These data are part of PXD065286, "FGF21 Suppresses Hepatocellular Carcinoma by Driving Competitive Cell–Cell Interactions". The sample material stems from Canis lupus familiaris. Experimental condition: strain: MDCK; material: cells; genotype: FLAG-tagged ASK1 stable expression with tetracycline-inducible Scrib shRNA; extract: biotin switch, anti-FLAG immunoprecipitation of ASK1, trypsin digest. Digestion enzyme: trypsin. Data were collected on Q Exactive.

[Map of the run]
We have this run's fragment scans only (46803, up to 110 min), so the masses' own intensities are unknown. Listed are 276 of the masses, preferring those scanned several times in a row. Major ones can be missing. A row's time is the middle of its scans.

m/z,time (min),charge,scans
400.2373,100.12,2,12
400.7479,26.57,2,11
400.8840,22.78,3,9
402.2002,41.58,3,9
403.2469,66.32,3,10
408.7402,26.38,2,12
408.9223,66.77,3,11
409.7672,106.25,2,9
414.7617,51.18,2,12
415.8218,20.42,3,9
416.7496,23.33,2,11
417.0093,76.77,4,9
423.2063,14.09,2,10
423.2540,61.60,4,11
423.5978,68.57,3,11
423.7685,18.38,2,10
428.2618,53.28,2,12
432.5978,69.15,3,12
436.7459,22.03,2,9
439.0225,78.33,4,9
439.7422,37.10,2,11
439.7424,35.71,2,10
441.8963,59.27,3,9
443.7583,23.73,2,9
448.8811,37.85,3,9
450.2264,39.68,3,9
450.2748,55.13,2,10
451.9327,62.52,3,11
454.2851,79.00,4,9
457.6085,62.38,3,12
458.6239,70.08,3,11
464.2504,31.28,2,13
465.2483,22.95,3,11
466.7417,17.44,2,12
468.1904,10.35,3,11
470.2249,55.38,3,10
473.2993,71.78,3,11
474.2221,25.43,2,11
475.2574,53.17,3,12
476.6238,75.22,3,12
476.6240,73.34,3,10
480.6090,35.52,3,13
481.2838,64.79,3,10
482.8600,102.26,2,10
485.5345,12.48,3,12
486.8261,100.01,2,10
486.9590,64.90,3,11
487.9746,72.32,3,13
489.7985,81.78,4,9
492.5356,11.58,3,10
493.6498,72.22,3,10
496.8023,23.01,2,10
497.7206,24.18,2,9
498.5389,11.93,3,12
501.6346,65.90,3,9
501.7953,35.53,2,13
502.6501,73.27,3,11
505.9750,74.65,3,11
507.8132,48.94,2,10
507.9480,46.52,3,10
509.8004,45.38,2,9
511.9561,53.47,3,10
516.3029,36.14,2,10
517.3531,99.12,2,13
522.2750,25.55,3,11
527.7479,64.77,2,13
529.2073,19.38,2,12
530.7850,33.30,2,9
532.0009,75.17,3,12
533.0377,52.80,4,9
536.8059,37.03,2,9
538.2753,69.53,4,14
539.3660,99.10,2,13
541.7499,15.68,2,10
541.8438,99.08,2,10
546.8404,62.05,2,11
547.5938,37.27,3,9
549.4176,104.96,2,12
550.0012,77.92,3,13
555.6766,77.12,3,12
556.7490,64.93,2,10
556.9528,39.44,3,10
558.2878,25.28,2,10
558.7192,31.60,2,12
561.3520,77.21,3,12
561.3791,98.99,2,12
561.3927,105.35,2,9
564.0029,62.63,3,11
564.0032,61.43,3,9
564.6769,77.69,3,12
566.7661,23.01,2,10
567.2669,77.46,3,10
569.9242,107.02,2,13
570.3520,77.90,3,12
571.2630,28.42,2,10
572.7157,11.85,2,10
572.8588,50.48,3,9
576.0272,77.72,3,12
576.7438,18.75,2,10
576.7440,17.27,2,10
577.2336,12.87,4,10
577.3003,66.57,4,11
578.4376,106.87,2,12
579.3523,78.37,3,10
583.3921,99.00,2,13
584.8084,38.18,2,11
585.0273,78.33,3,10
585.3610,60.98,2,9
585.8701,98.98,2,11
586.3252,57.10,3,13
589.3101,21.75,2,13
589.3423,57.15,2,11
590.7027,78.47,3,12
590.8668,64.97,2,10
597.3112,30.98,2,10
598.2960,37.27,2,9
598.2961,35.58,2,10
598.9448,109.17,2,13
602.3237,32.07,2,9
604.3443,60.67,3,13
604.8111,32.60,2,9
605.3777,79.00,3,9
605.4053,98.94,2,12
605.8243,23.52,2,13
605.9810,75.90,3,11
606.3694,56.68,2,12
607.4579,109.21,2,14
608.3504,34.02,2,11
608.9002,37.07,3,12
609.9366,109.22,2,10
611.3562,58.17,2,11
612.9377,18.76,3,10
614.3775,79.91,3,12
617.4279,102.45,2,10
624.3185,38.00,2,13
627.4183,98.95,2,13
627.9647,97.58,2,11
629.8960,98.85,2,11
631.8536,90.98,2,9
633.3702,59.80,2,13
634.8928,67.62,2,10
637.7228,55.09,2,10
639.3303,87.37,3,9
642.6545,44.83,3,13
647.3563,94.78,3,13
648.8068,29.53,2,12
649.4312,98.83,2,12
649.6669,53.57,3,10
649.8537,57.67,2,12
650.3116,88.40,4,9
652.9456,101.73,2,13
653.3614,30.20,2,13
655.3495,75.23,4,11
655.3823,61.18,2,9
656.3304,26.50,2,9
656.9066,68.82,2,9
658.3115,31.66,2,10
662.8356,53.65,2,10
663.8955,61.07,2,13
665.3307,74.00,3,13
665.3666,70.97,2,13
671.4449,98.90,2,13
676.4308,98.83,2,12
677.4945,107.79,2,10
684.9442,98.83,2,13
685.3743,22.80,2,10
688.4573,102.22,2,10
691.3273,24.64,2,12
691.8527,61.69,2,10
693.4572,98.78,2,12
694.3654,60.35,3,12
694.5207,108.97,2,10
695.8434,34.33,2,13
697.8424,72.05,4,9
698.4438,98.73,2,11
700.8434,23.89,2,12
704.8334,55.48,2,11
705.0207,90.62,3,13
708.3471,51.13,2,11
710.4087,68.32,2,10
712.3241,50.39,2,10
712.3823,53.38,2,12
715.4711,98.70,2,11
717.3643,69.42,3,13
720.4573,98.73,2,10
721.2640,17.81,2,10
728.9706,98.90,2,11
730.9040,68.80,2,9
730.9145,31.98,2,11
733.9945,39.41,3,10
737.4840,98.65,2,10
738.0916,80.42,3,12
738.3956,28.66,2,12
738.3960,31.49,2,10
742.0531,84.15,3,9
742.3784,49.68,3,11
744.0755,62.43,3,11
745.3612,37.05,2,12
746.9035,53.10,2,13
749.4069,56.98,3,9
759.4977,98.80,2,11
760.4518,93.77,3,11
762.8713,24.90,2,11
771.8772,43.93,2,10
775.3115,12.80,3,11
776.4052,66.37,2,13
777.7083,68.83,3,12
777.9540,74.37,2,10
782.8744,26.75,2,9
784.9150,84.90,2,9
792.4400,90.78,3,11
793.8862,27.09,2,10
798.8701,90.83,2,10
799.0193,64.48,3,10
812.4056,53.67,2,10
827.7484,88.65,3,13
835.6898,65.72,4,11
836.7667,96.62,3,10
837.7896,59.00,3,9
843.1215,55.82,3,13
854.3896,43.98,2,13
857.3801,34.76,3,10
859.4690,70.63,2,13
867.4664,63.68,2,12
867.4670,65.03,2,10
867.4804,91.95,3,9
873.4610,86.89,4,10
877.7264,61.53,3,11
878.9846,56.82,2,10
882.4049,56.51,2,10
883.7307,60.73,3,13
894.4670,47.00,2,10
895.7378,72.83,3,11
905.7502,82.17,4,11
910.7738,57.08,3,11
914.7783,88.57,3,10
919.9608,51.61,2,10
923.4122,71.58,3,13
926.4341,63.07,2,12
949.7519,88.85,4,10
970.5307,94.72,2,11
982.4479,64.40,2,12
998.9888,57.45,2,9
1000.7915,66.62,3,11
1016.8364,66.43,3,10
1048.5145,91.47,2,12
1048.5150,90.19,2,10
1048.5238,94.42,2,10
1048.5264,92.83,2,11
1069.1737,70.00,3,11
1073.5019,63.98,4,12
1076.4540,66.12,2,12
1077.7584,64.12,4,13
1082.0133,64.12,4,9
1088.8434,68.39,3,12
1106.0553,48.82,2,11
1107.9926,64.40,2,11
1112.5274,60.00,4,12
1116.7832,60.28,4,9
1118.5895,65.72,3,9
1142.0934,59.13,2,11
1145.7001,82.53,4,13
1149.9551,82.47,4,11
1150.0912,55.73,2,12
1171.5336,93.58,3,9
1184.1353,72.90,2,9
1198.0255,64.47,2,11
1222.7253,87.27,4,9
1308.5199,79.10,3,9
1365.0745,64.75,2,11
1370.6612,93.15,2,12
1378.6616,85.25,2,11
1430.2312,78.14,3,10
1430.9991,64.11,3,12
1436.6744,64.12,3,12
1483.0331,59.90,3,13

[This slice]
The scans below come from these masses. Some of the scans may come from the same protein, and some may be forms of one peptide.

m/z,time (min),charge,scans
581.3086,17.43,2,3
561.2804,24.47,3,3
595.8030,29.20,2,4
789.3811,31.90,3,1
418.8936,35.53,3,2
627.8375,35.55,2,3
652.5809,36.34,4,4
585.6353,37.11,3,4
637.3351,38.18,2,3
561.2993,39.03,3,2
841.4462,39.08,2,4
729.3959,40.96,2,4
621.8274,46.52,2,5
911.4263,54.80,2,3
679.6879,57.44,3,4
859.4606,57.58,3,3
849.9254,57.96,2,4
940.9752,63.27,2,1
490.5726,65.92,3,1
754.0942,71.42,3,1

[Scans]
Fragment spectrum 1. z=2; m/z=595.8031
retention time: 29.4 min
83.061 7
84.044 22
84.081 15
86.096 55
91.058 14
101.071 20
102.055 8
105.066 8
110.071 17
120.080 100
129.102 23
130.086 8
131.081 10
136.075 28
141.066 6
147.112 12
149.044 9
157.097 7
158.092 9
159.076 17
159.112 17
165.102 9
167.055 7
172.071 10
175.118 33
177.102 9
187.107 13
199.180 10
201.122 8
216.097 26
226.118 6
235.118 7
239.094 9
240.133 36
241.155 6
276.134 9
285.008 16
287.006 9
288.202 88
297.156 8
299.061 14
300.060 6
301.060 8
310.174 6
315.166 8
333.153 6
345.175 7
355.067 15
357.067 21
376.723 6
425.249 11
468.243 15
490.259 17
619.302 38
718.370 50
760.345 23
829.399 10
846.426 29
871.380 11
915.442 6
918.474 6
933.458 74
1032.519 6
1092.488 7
First choice: ASVSQVESDLR (prob. 0.99)
Protein: Cytoskeleton associated protein 4 (A0A8C0M8J0)
Peak labels: 84.044 imm(E-H2O), 86.096 imm(L/I), 101.071 imm(Q), 102.055 imm(E), 131.081 a2, 141.066 b2-H2O, 158.092 y1-NH3, 159.076 b2, 159.112 SV-CO internal, 175.118 y1, 187.107 SV internal, 216.097 SQ internal, 240.133 b3-H2O, 288.202 y2, 297.156 VSQ-H2O internal, 315.166 VSQ internal, 345.175 b4, 490.259 y4, 619.302 y5, 718.370 y6, 829.399 y7-NH3, 846.426 y7, 915.442 y8-H2O, 933.458 y8, 1032.519 y9

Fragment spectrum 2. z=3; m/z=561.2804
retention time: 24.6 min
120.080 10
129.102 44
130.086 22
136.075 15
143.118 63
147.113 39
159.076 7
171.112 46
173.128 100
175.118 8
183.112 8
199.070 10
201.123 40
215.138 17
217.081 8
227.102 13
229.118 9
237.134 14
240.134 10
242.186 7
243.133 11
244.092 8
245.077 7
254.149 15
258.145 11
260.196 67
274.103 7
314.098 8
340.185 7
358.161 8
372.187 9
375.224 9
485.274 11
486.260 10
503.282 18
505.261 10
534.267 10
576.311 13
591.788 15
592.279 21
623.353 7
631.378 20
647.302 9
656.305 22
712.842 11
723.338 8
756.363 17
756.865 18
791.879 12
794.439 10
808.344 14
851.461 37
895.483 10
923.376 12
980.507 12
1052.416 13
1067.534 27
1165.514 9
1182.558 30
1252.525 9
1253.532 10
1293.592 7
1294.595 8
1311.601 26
First choice: VASLEDSEGYKQDLK (prob. 0.99)
Protein: Cytoskeleton associated protein 4 (A0A8C0M8J0)
Peak labels: 129.102 y1-H2O, 130.086 y1-NH3, 136.075 imm(Y), 143.118 a2, 147.113 y1, 159.076 AS internal, 171.112 b2, 173.128 SL-CO internal, 183.112 SL-H2O internal, 199.070 SE-H2O internal, 201.123 SL internal, 215.138 LE-CO internal, 217.081 SE internal, 229.118 DL internal, 240.134 b3-H2O, 242.186 y2-H2O, 243.133 LE internal, 244.092 QD internal, 245.077 ED internal, 258.145 b3, 260.196 y2, 274.103 SEG internal, 358.161 LED internal, 372.187 KQD internal, 375.224 y3, 485.274 y4-H2O, 486.260 y4-NH3, 503.282 y4, 534.267 y9++, 591.788 y10++, 631.378 y5, 647.302 y11-H2O++, 656.305 y11++, 712.842 y12++, 756.363 y13++, 756.865 y13++ 13C, 791.879 y14++, 794.439 y6, 851.461 y7, 980.507 y8, 1067.534 y9, 1182.558 y10, 1293.592 y11-H2O, 1294.595 y11-H2O 13C, 1311.601 y11

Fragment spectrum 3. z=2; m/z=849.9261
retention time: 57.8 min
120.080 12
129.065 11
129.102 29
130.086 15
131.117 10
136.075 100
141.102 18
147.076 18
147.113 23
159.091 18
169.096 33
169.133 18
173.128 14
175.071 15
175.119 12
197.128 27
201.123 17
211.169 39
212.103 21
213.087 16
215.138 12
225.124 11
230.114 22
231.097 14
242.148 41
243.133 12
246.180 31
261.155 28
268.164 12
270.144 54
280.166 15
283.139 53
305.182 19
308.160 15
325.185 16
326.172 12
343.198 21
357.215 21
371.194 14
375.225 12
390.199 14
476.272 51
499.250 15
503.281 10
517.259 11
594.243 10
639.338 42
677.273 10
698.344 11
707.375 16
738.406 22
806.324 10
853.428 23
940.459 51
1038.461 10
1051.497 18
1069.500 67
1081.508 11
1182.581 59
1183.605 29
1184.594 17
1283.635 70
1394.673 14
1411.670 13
First choice: SSLQTLESDVYTEVK (prob. 0.99)
Protein: Cytoskeleton associated protein 4 (A0A8C0M8J0)
Peak labels: 129.102 y1-H2O, 130.086 y1-NH3, 136.075 imm(Y), 147.076 a2, 147.113 y1, 173.128 SL-CO internal, 175.071 b2, 197.128 TL-H2O internal, 201.123 SL internal, 212.103 QT-H2O internal, 213.087 TE-H2O internal, 215.138 TL internal, 225.124 LE-H2O internal, 230.114 QT internal, 231.097 TE internal, 242.148 LQ internal, 243.133 LE internal, 246.180 y2, 270.144 b3-H2O, 325.185 LQT-H2O internal, 343.198 LQT internal, 357.215 y3-H2O, 375.225 y3, 476.272 y4, 499.250 b5-H2O, 517.259 b5, 639.338 y5, 738.406 y6, 853.428 y7, 940.459 y8, 1051.497 y9-H2O, 1069.500 y9, 1182.581 y10, 1283.635 y11, 1394.673 y12-NH3, 1411.670 y12

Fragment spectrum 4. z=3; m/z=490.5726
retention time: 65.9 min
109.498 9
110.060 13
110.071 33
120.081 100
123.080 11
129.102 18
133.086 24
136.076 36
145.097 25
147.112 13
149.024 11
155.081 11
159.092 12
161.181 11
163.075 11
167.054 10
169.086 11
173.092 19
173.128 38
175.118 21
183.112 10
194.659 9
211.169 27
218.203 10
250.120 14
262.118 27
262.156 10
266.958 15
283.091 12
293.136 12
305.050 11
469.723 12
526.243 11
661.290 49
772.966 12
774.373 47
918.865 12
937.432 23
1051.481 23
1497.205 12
First choice: ATVFNYLSHC[+45.9877]IR (prob. 0.90)
Protein: Pregnancy zone protein-like (LOC611458, A0A8P0NTM6)
Peak labels: 110.071 imm(H), 120.081 imm(F), 136.076 imm(Y), 145.097 a2, 155.081 b2-H2O, 173.092 b2, 175.118 y1, 262.118 FN internal, 526.243 y8++, 661.290 y5, 774.373 y6, 937.432 y7, 1051.481 y8

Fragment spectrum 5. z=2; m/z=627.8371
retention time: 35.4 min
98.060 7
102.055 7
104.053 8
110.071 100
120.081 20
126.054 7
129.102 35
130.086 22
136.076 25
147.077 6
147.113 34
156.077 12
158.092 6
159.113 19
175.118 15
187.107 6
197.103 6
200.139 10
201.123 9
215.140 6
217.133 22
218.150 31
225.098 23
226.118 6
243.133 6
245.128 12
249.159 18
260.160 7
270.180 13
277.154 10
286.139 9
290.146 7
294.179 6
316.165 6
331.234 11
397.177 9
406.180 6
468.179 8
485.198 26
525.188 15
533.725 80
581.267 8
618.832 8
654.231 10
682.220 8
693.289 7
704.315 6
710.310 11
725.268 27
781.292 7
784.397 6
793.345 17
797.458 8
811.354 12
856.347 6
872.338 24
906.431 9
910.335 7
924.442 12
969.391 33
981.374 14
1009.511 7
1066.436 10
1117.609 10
First choice: HSENLETLLAK (prob. 0.99)
Protein: Cytoskeleton associated protein 4 (A0A8C0M8J0)
Peak labels: 102.055 imm(E), 110.071 imm(H), 129.102 y1-H2O, 130.086 y1-NH3, 147.113 y1, 197.103 a2, 200.139 y2-H2O, 201.123 y2-NH3, 218.150 y2, 225.098 b2, 331.234 y3, 397.177 b7-H2O++, 406.180 b7++, 468.179 b4, 581.267 b5, 618.832 precursor-H2O++, 693.289 b6-NH3, 710.310 b6, 793.345 b7-H2O, 811.354 b7, 906.431 b8-H2O, 924.442 b8, 1117.609 y10

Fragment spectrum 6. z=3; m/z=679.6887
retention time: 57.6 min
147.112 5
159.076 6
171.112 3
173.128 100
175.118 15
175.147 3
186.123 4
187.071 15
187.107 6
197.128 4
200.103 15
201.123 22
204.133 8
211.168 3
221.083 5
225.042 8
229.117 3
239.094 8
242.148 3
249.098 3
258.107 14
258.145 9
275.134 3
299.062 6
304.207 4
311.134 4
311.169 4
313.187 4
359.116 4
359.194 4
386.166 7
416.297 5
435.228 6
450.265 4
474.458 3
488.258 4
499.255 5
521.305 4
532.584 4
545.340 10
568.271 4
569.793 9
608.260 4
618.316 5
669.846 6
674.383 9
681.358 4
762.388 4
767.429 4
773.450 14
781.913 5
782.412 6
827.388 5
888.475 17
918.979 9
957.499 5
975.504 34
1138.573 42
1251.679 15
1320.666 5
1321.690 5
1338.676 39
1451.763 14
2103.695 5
First choice: SLGEAQLSLYSDVEELKR (prob. 0.99)
Protein: Cytoskeleton associated protein 4 (A0A8C0M8J0)
Peak labels: 159.076 GE-CO internal, 171.112 LG internal, 173.128 a2, 175.118 y1, 187.071 GE internal, 200.103 AQ internal, 201.123 b2, 229.117 VE internal, 242.148 QL internal, 258.107 GEA internal, 258.145 b3, 313.187 AQL internal, 386.166 GEAQ internal, 416.297 y3, 488.258 y8++, 545.340 y4, 568.271 b6-H2O, 569.793 y9++, 669.846 y11++, 674.383 y5, 681.358 b7-H2O, 773.450 y6, 781.913 y13-NH3++, 782.412 y13-NH3++ 13C, 888.475 y7, 918.979 y16++, 957.499 y8-H2O, 975.504 y8, 1138.573 y9, 1320.666 y11-H2O, 1338.676 y11, 1451.763 y12

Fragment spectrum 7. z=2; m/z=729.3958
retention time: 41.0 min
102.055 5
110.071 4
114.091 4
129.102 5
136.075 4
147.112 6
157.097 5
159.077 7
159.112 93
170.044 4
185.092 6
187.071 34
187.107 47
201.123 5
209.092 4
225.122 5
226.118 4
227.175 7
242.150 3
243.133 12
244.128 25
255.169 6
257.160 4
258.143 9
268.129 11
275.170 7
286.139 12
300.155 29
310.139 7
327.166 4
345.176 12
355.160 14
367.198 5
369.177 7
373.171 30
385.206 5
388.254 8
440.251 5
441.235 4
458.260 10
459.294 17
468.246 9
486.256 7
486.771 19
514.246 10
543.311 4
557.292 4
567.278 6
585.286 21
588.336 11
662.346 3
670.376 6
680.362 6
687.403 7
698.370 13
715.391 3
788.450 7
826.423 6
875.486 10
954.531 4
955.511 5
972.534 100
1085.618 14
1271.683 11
First choice: SVGELPSTVEALQK (prob. 0.99)
Protein: Cytoskeleton associated protein 4 (A0A8C0M8J0)
Peak labels: 102.055 imm(E), 129.102 y1-H2O, 147.112 y1, 157.097 VG internal, 159.077 GE-CO internal, 159.112 a2, 185.092 PS internal, 187.071 GE internal, 187.107 b2, 201.123 TV internal, 225.122 EL-H2O internal, 226.118 b3-H2O, 242.150 LQ internal, 243.133 EL internal, 244.128 b3, 257.160 y2-H2O, 258.143 y2-NH3, 268.129 VGE-H2O internal, 275.170 y2, 286.139 VGE internal, 300.155 GEL internal, 345.176 a4, 355.160 b4-H2O, 373.171 b4, 385.206 PSTV internal, 388.254 y3, 458.260 a5, 459.294 y4, 468.246 b5-H2O, 486.256 b5, 486.771 y9++, 514.246 PSTVE internal, 543.311 y10++, 585.286 PSTVEA internal, 588.336 y5, 670.376 y6-NH3, 687.403 y6, 788.450 y7, 875.486 y8, 954.531 y9-H2O, 955.511 y9-NH3, 972.534 y9, 1085.618 y10, 1271.683 y12

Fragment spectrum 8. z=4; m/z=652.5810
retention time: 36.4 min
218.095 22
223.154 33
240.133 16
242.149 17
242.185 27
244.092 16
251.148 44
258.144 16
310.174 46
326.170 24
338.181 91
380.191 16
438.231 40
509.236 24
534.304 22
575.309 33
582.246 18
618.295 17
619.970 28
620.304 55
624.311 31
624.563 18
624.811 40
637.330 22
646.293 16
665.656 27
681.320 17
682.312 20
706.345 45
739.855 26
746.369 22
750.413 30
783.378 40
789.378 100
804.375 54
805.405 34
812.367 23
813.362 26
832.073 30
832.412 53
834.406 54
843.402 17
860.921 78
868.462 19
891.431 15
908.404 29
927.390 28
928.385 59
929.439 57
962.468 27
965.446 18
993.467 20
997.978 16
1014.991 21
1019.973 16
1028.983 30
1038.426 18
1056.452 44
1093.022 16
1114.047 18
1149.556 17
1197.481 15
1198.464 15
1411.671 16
First choice: LKEELHHLETEALRPEEDGAYK (prob. 0.99)
Protein: Cytoskeleton associated protein 4 (A0A8C0M8J0)
Peak labels: 242.185 b2, 244.092 DGA internal, 310.174 y2, 380.191 ELH internal, 438.231 y4, 509.236 EELH internal, 619.970 y16+++, 620.304 y16+++ 13C, 624.311 y21++++, 624.563 y21++++ 13C, 624.811 y11++, 665.656 y17+++, 739.855 y13++, 746.369 y19+++, 750.413 b6, 789.378 y20+++, 804.375 y14++, 832.073 y21+++, 832.412 y21+++ 13C, 860.921 y15++, 908.404 y8, 929.439 y16++, 997.978 y17++, 1114.047 b19++, 1149.556 b20++

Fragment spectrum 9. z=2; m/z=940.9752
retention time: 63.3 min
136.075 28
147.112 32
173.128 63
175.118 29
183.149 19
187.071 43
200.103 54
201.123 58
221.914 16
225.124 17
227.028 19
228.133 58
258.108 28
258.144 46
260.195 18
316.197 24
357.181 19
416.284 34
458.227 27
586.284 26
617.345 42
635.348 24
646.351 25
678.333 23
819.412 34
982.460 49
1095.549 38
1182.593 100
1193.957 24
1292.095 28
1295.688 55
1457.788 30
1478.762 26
Compared with scan 6, this peptide measures about 156.11 Da lighter. The peaks in common include scan 6's b2 and b3. Moved by the same mass: scan 6's y3 to 260.195 (y2 here), y6 to 617.345 (y5 here), y8 to 819.412 (y7 here), y9 to 982.460 (y8 here), y11 to 1182.593 (y10 here).
First choice: SLGEAQLSLYSDVEELK (prob. 0.99)
Protein: Cytoskeleton associated protein 4 (A0A8C0M8J0)
Peak labels: 136.075 imm(Y), 147.112 y1, 173.128 a2, 187.071 GE internal, 200.103 AQ internal, 201.123 b2, 258.108 GEA internal, 258.144 b3, 260.195 y2, 458.227 b5, 586.284 b6, 617.345 y5, 819.412 y7, 982.460 y8, 1095.549 y9, 1182.593 y10, 1295.688 y11

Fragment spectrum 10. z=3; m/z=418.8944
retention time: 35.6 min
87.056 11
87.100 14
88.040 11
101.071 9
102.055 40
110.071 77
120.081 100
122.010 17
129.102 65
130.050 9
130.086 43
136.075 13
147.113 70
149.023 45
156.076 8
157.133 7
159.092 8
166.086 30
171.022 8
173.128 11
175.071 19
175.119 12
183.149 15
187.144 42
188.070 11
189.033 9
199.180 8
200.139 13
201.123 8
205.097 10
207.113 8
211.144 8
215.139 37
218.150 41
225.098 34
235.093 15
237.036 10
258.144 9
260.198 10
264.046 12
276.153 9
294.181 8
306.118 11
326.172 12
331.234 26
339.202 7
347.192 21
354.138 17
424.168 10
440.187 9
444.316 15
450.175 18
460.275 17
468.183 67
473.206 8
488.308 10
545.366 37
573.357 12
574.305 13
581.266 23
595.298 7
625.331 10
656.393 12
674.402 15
The same neutral mass as scan 5, at another charge and at about the same time. Recurring here: that scan's b2, b4, b5, y1, y2 and y3.
First choice: HSENLETLLAK (prob. 0.99)
Protein: Cytoskeleton associated protein 4 (A0A8C0M8J0)
Peak labels: 87.056 imm(N), 102.055 imm(E), 110.071 imm(H), 129.102 y1-H2O, 130.086 y1-NH3, 147.113 y1, 200.139 y2-H2O, 201.123 y2-NH3, 218.150 y2, 225.098 b2, 331.234 y3, 354.138 b3, 440.187 a4, 444.316 y4, 450.175 b4-H2O, 468.183 b4, 545.366 y5, 581.266 b5, 656.393 y6-H2O, 674.402 y6

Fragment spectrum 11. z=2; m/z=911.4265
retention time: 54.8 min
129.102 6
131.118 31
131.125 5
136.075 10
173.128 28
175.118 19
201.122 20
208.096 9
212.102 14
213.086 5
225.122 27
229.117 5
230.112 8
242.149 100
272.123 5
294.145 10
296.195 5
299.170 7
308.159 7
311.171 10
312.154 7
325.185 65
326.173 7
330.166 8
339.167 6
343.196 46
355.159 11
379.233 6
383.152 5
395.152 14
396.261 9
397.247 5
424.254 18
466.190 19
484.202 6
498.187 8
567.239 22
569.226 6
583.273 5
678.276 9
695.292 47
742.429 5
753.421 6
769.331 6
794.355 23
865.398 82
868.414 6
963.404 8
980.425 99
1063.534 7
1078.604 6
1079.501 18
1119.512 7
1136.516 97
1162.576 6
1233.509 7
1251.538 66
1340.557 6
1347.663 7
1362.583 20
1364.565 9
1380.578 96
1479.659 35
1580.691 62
First choice: LQTVEDGVDAVQTAC[+45.9877]AR (prob. 0.90)
Protein: Cytoskeleton associated protein 4 (A0A8C0M8J0)
Peak labels: 173.128 TV-CO internal, 175.118 y1, 201.122 TV internal, 212.102 QT-H2O internal, 225.122 b2-NH3, 229.117 VE internal, 230.112 QT internal, 242.149 b2, 272.123 DGV internal, 299.170 AVQ internal, 312.154 TVE-H2O internal, 325.185 b3-H2O, 326.173 b3-NH3, 330.166 TVE internal, 343.196 b3, 395.152 y3, 424.254 b4-H2O, 466.190 y4, 567.239 y5, 678.276 y6-NH3, 695.292 y6, 794.355 y7, 865.398 y8, 963.404 y9-NH3, 980.425 y9, 1079.501 y10, 1136.516 y11, 1251.538 y12, 1362.583 y13-H2O, 1380.578 y13, 1479.659 y14, 1580.691 y15

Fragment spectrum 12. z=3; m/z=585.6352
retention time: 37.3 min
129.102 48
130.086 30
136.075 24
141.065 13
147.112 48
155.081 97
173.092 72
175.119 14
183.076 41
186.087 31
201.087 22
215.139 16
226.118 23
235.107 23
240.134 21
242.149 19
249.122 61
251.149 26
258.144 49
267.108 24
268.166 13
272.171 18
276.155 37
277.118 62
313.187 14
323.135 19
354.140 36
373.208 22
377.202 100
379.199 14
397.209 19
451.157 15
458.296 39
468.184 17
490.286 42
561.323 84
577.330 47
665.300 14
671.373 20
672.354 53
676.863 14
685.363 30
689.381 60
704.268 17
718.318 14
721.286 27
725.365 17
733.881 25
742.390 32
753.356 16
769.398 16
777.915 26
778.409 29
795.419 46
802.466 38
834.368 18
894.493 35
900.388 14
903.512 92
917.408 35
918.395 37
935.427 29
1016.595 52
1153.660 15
First choice: EAANSEHLTLQALTEK (prob. 0.99)
Protein: Cytoskeleton associated protein 4 (A0A8C0M8J0)
Peak labels: 129.102 y1-H2O, 130.086 y1-NH3, 147.112 y1, 173.092 a2, 183.076 b2-H2O, 186.087 AN internal, 201.087 b2, 215.139 LT internal, 242.149 LQ internal, 251.149 HL internal, 258.144 y2-H2O, 267.108 EH internal, 276.155 y2, 313.187 LQA internal, 354.140 SEH internal, 377.202 y3, 468.184 NSEH internal, 490.286 y4, 561.323 y5, 577.330 y10++, 671.373 y6-H2O, 672.354 y6-NH3, 685.363 y12++, 689.381 y6, 721.286 b7-H2O, 733.881 y13-NH3++, 742.390 y13++, 769.398 y14-NH3++, 777.915 y14++, 802.466 y7, 834.368 b8-H2O, 903.512 y8, 935.427 b9-H2O, 1016.595 y9, 1153.660 y10

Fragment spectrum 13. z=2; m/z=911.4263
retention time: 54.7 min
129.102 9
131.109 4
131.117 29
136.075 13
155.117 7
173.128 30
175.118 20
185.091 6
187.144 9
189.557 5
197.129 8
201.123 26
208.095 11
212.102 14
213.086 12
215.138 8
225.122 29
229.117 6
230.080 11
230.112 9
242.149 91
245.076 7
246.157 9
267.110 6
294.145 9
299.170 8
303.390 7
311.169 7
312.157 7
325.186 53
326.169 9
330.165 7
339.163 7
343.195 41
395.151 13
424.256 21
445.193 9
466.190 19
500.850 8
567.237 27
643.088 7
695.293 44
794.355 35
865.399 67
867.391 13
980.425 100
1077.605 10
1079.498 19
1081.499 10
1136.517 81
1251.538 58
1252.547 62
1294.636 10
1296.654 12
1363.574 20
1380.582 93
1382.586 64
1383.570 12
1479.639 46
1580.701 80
The same precursor as scan 11 and at about the same time. The peaks in common include scan 11's y8, y9, y10, y11, y12, y13, y14 and y15.
First choice: LQTVEDGVDAVQTAC[+45.9877]AR (prob. 0.90)
Protein: Cytoskeleton associated protein 4 (A0A8C0M8J0)
Peak labels: 173.128 TV-CO internal, 175.118 y1, 201.123 TV internal, 212.102 QT-H2O internal, 225.122 b2-NH3, 229.117 VE internal, 230.112 QT internal, 242.149 b2, 245.076 ED internal, 246.157 y2, 299.170 AVQ internal, 312.157 TVE-H2O internal, 325.186 b3-H2O, 326.169 b3-NH3, 330.165 TVE internal, 343.195 b3, 395.151 y3, 424.256 b4-H2O, 445.193 TVED internal, 466.190 y4, 567.237 y5, 695.293 y6, 794.355 y7, 865.399 y8, 980.425 y9, 1079.498 y10, 1136.517 y11, 1251.538 y12, 1252.547 y12 13C, 1363.574 y13-NH3, 1380.582 y13, 1479.639 y14, 1580.701 y15

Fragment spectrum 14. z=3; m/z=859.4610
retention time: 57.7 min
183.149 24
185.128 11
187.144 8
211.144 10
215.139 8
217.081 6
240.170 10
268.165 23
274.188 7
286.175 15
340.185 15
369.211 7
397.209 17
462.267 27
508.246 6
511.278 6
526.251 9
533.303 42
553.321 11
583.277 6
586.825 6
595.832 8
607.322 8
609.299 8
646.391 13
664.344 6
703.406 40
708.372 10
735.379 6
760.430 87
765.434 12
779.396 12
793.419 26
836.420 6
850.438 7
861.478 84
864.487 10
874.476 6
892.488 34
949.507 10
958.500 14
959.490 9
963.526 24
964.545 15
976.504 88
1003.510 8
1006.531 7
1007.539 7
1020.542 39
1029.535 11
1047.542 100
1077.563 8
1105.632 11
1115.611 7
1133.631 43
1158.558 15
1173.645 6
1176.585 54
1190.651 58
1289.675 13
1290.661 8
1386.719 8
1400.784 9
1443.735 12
First choice: LATLQEHVAGLGPLEADTGGLASTVR (prob. 0.99)
Protein: Cytoskeleton associated protein 4 (A0A8C0M8J0)
Peak labels: 183.149 PL-CO internal, 185.128 b2, 187.144 TL-CO internal, 211.144 PL internal, 215.139 TL internal, 217.081 DT internal, 268.165 b3-H2O, 274.188 y2, 286.175 b3, 340.185 PLE internal, 397.209 b7++, 462.267 y4, 526.251 PLEAD internal, 533.303 y5, 586.825 b12-H2O++, 595.832 b12++, 646.391 y6, 703.406 y7, 760.430 y8, 793.419 b7, 861.478 y9, 864.487 a8, 874.476 b8-H2O, 892.488 b8, 958.500 y10-H2O, 963.526 b9, 976.504 y10, 1003.510 b10-NH3, 1020.542 b10, 1029.535 y11-H2O, 1047.542 y11, 1105.632 a11, 1115.611 b11-H2O, 1133.631 b11, 1176.585 y12, 1190.651 b12, 1289.675 y13, 1386.719 y14, 1400.784 b14, 1443.735 y15

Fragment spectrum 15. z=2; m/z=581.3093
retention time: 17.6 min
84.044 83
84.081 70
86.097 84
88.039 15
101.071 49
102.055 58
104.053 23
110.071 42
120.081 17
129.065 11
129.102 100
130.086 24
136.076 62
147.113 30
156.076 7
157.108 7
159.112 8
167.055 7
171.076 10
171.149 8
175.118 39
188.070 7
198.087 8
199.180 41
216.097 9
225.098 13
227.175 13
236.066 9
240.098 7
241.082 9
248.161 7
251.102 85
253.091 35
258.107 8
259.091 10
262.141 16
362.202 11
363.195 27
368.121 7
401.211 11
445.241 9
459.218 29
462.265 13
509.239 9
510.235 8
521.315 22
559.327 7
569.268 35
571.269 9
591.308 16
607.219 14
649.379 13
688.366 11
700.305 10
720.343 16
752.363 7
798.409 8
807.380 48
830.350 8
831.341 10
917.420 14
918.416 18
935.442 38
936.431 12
First choice: LLQSEEVTSR (prob. 0.99)
Protein: Cytoskeleton associated protein 4 (A0A8C0M8J0)
Peak labels: 84.044 imm(E-H2O), 86.097 imm(L/I), 101.071 imm(Q), 102.055 imm(E), 157.108 y1-H2O, 175.118 y1, 199.180 a2, 227.175 b2, 363.195 y3, 445.241 y4-NH3, 459.218 y8-H2O++, 462.265 y4, 591.308 y5, 720.343 y6, 807.380 y7, 917.420 y8-H2O, 918.416 y8-NH3, 935.442 y8

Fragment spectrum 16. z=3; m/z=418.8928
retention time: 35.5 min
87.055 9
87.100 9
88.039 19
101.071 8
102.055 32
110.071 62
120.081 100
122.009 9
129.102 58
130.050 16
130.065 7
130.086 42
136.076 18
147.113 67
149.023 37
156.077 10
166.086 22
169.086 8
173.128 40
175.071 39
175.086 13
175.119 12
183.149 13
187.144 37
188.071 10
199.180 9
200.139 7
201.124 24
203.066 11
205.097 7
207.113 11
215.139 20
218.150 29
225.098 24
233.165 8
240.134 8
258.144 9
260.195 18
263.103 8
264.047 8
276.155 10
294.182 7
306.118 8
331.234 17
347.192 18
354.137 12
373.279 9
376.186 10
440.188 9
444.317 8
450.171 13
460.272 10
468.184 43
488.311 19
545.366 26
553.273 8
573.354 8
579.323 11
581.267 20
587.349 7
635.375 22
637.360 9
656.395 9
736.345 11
The same neutral mass as scan 5, in a different charge state and at about the same time. Shared peaks include that scan's b2, b4, b5, y1, y2 and y3.
First choice: HSENLETLLAK (prob. 0.99)
Protein: Cytoskeleton associated protein 4 (A0A8C0M8J0)
Peak labels: 87.055 imm(N), 102.055 imm(E), 110.071 imm(H), 129.102 y1-H2O, 130.086 y1-NH3, 147.113 y1, 200.139 y2-H2O, 201.124 y2-NH3, 218.150 y2, 225.098 b2, 331.234 y3, 354.137 b3, 440.188 a4, 444.317 y4, 450.171 b4-H2O, 468.184 b4, 545.366 y5, 553.273 a5, 581.267 b5, 656.395 y6-H2O

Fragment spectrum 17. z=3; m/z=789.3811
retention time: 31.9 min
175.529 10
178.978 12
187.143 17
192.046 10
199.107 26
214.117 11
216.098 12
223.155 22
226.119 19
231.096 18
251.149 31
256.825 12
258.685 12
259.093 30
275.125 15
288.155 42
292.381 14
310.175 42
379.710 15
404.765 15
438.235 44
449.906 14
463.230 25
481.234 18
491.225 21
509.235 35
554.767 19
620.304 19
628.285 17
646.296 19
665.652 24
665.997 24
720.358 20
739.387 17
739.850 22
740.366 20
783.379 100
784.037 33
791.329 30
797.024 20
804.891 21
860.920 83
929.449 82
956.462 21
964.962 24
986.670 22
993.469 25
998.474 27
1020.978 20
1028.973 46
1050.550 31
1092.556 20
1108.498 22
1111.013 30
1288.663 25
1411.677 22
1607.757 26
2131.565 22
Relative to scan 8, the neutral mass is about 241.17 Da lighter. Shared peaks include scan 8's y2, y4, y13++, y15++, y16++ and y17+++. Moved by the same mass, divided by the ion's charge: that scan's b6 to 509.235 (b4 here), b19++ to 993.469 (b17++ here), b20++ to 1028.973 (b18++ here).
First choice: EELHHLETEALRPEEDGAYK (prob. 0.90)
Protein: Cytoskeleton associated protein 4 (A0A8C0M8J0)
Peak labels: 223.155 LH-CO internal, 231.096 a2, 251.149 LH internal, 259.093 b2, 275.125 HH internal, 310.175 y2, 438.235 y4, 491.225 b4-H2O, 509.235 b4, 628.285 b5-H2O, 646.296 b5, 665.652 y17+++, 739.850 y13++, 783.379 precursor-H2O+++, 860.920 y15++, 929.449 y16++, 964.962 b16++, 993.469 b17++, 1028.973 b18++, 1607.757 y14

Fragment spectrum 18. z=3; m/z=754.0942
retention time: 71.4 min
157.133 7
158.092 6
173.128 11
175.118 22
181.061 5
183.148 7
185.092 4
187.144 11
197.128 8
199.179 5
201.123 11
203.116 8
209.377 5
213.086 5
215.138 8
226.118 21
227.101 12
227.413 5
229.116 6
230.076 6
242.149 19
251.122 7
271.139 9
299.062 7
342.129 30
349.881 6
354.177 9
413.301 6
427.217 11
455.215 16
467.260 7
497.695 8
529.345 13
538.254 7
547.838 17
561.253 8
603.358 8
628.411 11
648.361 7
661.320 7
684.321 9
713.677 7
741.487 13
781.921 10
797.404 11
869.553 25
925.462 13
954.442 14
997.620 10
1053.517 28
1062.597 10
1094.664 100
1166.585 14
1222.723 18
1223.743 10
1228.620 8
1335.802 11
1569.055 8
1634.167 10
First choice: LQPEDITQIQPQQLVLQLR (prob. 0.99)
Protein: Integrin beta (ITGB1, A0A8C0N387)
Peak labels: 158.092 y1-NH3, 175.118 y1, 187.144 IT-CO internal, 197.128 IT-H2O internal, 201.123 DI-CO internal, 215.138 IT internal, 226.118 QP internal, 227.101 PE internal, 229.116 DI internal, 242.149 b2, 342.129 PED internal, 354.177 QPQ internal, 455.215 PEDI internal, 467.260 QIQP internal, 529.345 y4, 547.838 y9++, 603.358 y10-NH3++, 628.411 y5, 684.321 PEDITQ internal, 741.487 y6, 797.404 b7, 869.553 y7, 925.462 b8, 997.620 y8, 1094.664 y9, 1166.585 b10, 1222.723 y10, 1335.802 y11

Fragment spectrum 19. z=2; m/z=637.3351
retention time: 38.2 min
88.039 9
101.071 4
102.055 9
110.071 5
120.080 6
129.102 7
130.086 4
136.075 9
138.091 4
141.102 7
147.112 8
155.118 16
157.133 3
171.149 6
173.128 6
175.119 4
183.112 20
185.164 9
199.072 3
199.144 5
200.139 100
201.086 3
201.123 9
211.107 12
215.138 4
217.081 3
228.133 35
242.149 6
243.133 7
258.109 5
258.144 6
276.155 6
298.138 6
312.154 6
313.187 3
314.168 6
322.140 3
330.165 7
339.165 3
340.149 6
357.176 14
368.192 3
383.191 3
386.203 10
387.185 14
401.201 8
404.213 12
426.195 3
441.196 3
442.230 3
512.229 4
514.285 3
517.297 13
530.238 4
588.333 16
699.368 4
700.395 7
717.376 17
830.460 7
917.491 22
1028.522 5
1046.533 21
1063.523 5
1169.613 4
First choice: NLESLEALQEK (prob. 0.99)
Protein: Cytoskeleton associated protein 4 (A0A8C0M8J0)
Peak labels: 101.071 imm(Q), 102.055 imm(E), 129.102 y1-H2O, 130.086 y1-NH3, 147.112 y1, 173.128 SL-CO internal, 183.112 SL-H2O internal, 199.072 ES-H2O internal, 200.139 a2, 201.086 EA internal, 201.123 SL internal, 211.107 b2-NH3, 215.138 LE-CO internal, 217.081 ES internal, 228.133 b2, 242.149 LQ internal, 243.133 LE internal, 258.109 QE internal, 258.144 y2-H2O, 276.155 y2, 312.154 LES-H2O internal, 313.187 ALQ internal, 314.168 LEA internal, 330.165 LES internal, 339.165 b3-H2O, 340.149 b3-NH3, 357.176 b3, 386.203 y3-H2O, 387.185 y3-NH3, 401.201 SLEA internal, 404.213 y3, 426.195 b4-H2O, 442.230 EALQ internal, 517.297 y4, 588.333 y5, 699.368 y6-H2O, 717.376 y6, 830.460 y7, 917.491 y8, 1028.522 y9-H2O, 1046.533 y9

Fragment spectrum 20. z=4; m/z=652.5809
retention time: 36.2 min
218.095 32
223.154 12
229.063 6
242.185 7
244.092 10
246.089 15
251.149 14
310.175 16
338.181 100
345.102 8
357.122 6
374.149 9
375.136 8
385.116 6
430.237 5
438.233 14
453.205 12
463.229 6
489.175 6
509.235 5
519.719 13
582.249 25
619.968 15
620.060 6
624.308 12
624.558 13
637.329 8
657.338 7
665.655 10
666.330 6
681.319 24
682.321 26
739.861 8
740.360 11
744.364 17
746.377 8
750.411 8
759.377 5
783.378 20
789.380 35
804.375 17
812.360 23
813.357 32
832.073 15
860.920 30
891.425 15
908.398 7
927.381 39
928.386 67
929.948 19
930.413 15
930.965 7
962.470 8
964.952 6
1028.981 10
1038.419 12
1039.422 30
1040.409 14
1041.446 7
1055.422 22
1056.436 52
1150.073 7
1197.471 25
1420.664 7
Same precursor as scan 8 and at about the same time. Recurring here: scan 8's y13++, y14++, y15++, y16+++, y17+++, y20+++, y21+++ and y21++++.
First choice: LKEELHHLETEALRPEEDGAYK (prob. 0.99)
Protein: Cytoskeleton associated protein 4 (A0A8C0M8J0)
Peak labels: 242.185 b2, 310.175 y2, 438.233 y4, 619.968 y16+++, 624.308 y21++++, 624.558 y21++++ 13C, 665.655 y17+++, 739.861 y13++, 740.360 y13++ 13C, 750.411 b6, 789.380 y20+++, 804.375 y14++, 832.073 y21+++, 860.920 y15++, 908.398 y8

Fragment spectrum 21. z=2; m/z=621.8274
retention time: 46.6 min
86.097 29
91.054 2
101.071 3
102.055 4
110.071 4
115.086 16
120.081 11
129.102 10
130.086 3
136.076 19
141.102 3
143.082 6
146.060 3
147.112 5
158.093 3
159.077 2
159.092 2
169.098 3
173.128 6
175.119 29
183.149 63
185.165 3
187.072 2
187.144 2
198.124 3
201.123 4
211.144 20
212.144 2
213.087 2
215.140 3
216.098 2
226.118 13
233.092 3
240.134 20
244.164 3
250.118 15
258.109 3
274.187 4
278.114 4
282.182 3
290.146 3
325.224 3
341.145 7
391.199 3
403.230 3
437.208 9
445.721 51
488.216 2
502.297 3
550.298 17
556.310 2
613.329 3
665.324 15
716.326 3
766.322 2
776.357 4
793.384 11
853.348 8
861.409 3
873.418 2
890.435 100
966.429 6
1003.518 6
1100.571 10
First choice: AAPLPQDFLDR (prob. 0.99)
Protein: Cytoskeleton associated protein 4 (A0A8C0M8J0)
Peak labels: 86.097 imm(L/I), 101.071 imm(Q), 115.086 a2, 120.081 imm(F), 141.102 AP-CO internal, 143.082 b2, 158.093 y1-NH3, 169.098 AP internal, 175.119 y1, 183.149 PL-CO internal, 198.124 PQ-CO internal, 211.144 PL internal, 226.118 PQ internal, 240.134 b3, 282.182 APL internal, 290.146 y2, 341.145 PQD internal, 403.230 y3, 437.208 y7-NH3++, 445.721 y7++, 488.216 PQDF internal, 550.298 y4, 665.324 y5, 716.326 PQDFLD internal, 776.357 y6-NH3, 793.384 y6, 890.435 y7, 1003.518 y8, 1100.571 y9

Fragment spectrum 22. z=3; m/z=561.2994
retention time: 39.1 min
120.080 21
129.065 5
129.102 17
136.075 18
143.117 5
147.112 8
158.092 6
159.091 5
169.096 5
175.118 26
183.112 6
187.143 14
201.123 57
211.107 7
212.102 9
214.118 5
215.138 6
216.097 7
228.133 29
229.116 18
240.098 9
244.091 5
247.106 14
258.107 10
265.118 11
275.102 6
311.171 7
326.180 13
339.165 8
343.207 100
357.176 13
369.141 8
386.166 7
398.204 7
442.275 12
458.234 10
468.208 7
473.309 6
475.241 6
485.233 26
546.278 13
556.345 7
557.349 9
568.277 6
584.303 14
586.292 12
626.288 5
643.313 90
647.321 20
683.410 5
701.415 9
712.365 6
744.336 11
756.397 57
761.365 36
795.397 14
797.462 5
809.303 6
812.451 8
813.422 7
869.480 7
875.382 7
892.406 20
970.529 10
First choice: VQEQVQTLLGQDPAR (prob. 0.99)
Protein: Cytoskeleton associated protein 4 (A0A8C0M8J0)
Peak labels: 158.092 y1-NH3, 169.096 PA internal, 175.118 y1, 187.143 TL-CO internal, 211.107 b2-NH3, 215.138 TL internal, 216.097 QD-CO internal, 228.133 b2, 240.098 QE-H2O internal, 244.091 QD internal, 258.107 QE internal, 326.180 y3-NH3, 339.165 b3-H2O, 343.207 y3, 357.176 b3, 386.166 QEQ internal, 458.234 y4, 468.208 b4-NH3, 485.233 b4, 568.277 y5-H2O, 584.303 b5, 586.292 y5, 626.288 y6-NH3, 643.313 y6, 712.365 b6, 756.397 y7, 795.397 b7-H2O, 869.480 y8, 970.529 y9
Likely also present: DLMNTANWR, charge 2, m/z 560.76; its peaks: 229.116 b2, 475.241 y3, 546.278 y4, 647.321 y5, 761.365 y6, 892.406 y7

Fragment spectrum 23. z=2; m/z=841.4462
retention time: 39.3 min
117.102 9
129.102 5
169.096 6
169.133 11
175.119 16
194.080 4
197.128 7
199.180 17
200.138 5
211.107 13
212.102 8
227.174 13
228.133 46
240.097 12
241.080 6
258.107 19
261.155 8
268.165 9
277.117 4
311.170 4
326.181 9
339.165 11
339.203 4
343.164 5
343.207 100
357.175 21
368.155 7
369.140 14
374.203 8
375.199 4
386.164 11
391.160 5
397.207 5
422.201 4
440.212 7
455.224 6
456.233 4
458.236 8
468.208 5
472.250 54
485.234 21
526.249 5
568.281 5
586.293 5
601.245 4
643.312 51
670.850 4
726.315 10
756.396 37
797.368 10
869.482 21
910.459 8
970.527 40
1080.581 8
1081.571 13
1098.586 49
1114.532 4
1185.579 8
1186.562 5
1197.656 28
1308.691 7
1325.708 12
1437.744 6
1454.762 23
Same neutral mass as scan 22, in a different charge state and at about the same time. The peaks in common include scan 22's y1, y3, y4, y5, y6, y7, y8 and y9.
First choice: VQEQVQTLLGQDPAR (prob. 0.99)
Protein: Cytoskeleton associated protein 4 (A0A8C0M8J0)
Peak labels: 169.096 PA internal, 175.119 y1, 199.180 LL-CO internal, 200.138 a2, 211.107 b2-NH3, 227.174 LL internal, 228.133 b2, 240.097 QE-H2O internal, 258.107 QE internal, 326.181 y3-NH3, 339.165 b3-H2O, 343.207 y3, 357.175 b3, 368.155 QEQ-H2O internal, 386.164 QEQ internal, 458.236 y4, 468.208 b4-NH3, 485.234 b4, 568.281 y5-H2O, 586.293 y5, 643.312 y6, 756.396 y7, 869.482 y8, 970.527 y9, 1080.581 y10-H2O, 1081.571 y10-NH3, 1098.586 y10, 1197.656 y11, 1308.691 y12-NH3, 1325.708 y12, 1454.762 y13

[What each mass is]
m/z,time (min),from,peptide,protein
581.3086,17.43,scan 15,LLQSEEVTSR,Cytoskeleton associated protein 4 (A0A8C0M8J0)
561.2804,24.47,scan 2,VASLEDSEGYKQDLK,Cytoskeleton associated protein 4 (A0A8C0M8J0)
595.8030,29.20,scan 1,ASVSQVESDLR,Cytoskeleton associated protein 4 (A0A8C0M8J0)
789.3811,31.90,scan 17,EELHHLETEALRPEEDGAYK,Cytoskeleton associated protein 4 (A0A8C0M8J0)
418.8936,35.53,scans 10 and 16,HSENLETLLAK,Cytoskeleton associated protein 4 (A0A8C0M8J0)
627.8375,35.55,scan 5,HSENLETLLAK,Cytoskeleton associated protein 4 (A0A8C0M8J0)
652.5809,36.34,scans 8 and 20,LKEELHHLETEALRPEEDGAYK,Cytoskeleton associated protein 4 (A0A8C0M8J0)
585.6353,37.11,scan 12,EAANSEHLTLQALTEK,Cytoskeleton associated protein 4 (A0A8C0M8J0)
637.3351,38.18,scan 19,NLESLEALQEK,Cytoskeleton associated protein 4 (A0A8C0M8J0)
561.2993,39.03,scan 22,VQEQVQTLLGQDPAR,Cytoskeleton associated protein 4 (A0A8C0M8J0)
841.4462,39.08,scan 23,VQEQVQTLLGQDPAR,Cytoskeleton associated protein 4 (A0A8C0M8J0)
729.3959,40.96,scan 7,SVGELPSTVEALQK,Cytoskeleton associated protein 4 (A0A8C0M8J0)
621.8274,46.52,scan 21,AAPLPQDFLDR,Cytoskeleton associated protein 4 (A0A8C0M8J0)
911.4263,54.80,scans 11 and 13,LQTVEDGVDAVQTAC[+45.9877]AR,Cytoskeleton associated protein 4 (A0A8C0M8J0)
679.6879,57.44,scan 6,SLGEAQLSLYSDVEELKR,Cytoskeleton associated protein 4 (A0A8C0M8J0)
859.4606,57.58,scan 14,LATLQEHVAGLGPLEADTGGLASTVR,Cytoskeleton associated protein 4 (A0A8C0M8J0)
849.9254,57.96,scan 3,SSLQTLESDVYTEVK,Cytoskeleton associated protein 4 (A0A8C0M8J0)
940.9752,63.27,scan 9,SLGEAQLSLYSDVEELK,Cytoskeleton associated protein 4 (A0A8C0M8J0)
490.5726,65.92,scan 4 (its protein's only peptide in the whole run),ATVFNYLSHC[+45.9877]IR,Pregnancy zone protein-like (A0A8P0NTM6) (rests on one peptide)
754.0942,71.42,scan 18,LQPEDITQIQPQQLVLQLR,ITGB1

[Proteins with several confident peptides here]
- Scans 1, 2, 3, 5, 6, 7, 8, 9, 10, 11, 12, 13, 14, 15, 16, 17, 19, 20, 21, 22 and 23: 16 peptides of Cytoskeleton associated protein 4 (A0A8C0M8J0). These scans cover residues 272-286, 311-325, 339-364, 372-404, 412-439, 447-530 and 539-549 of its 600 residues.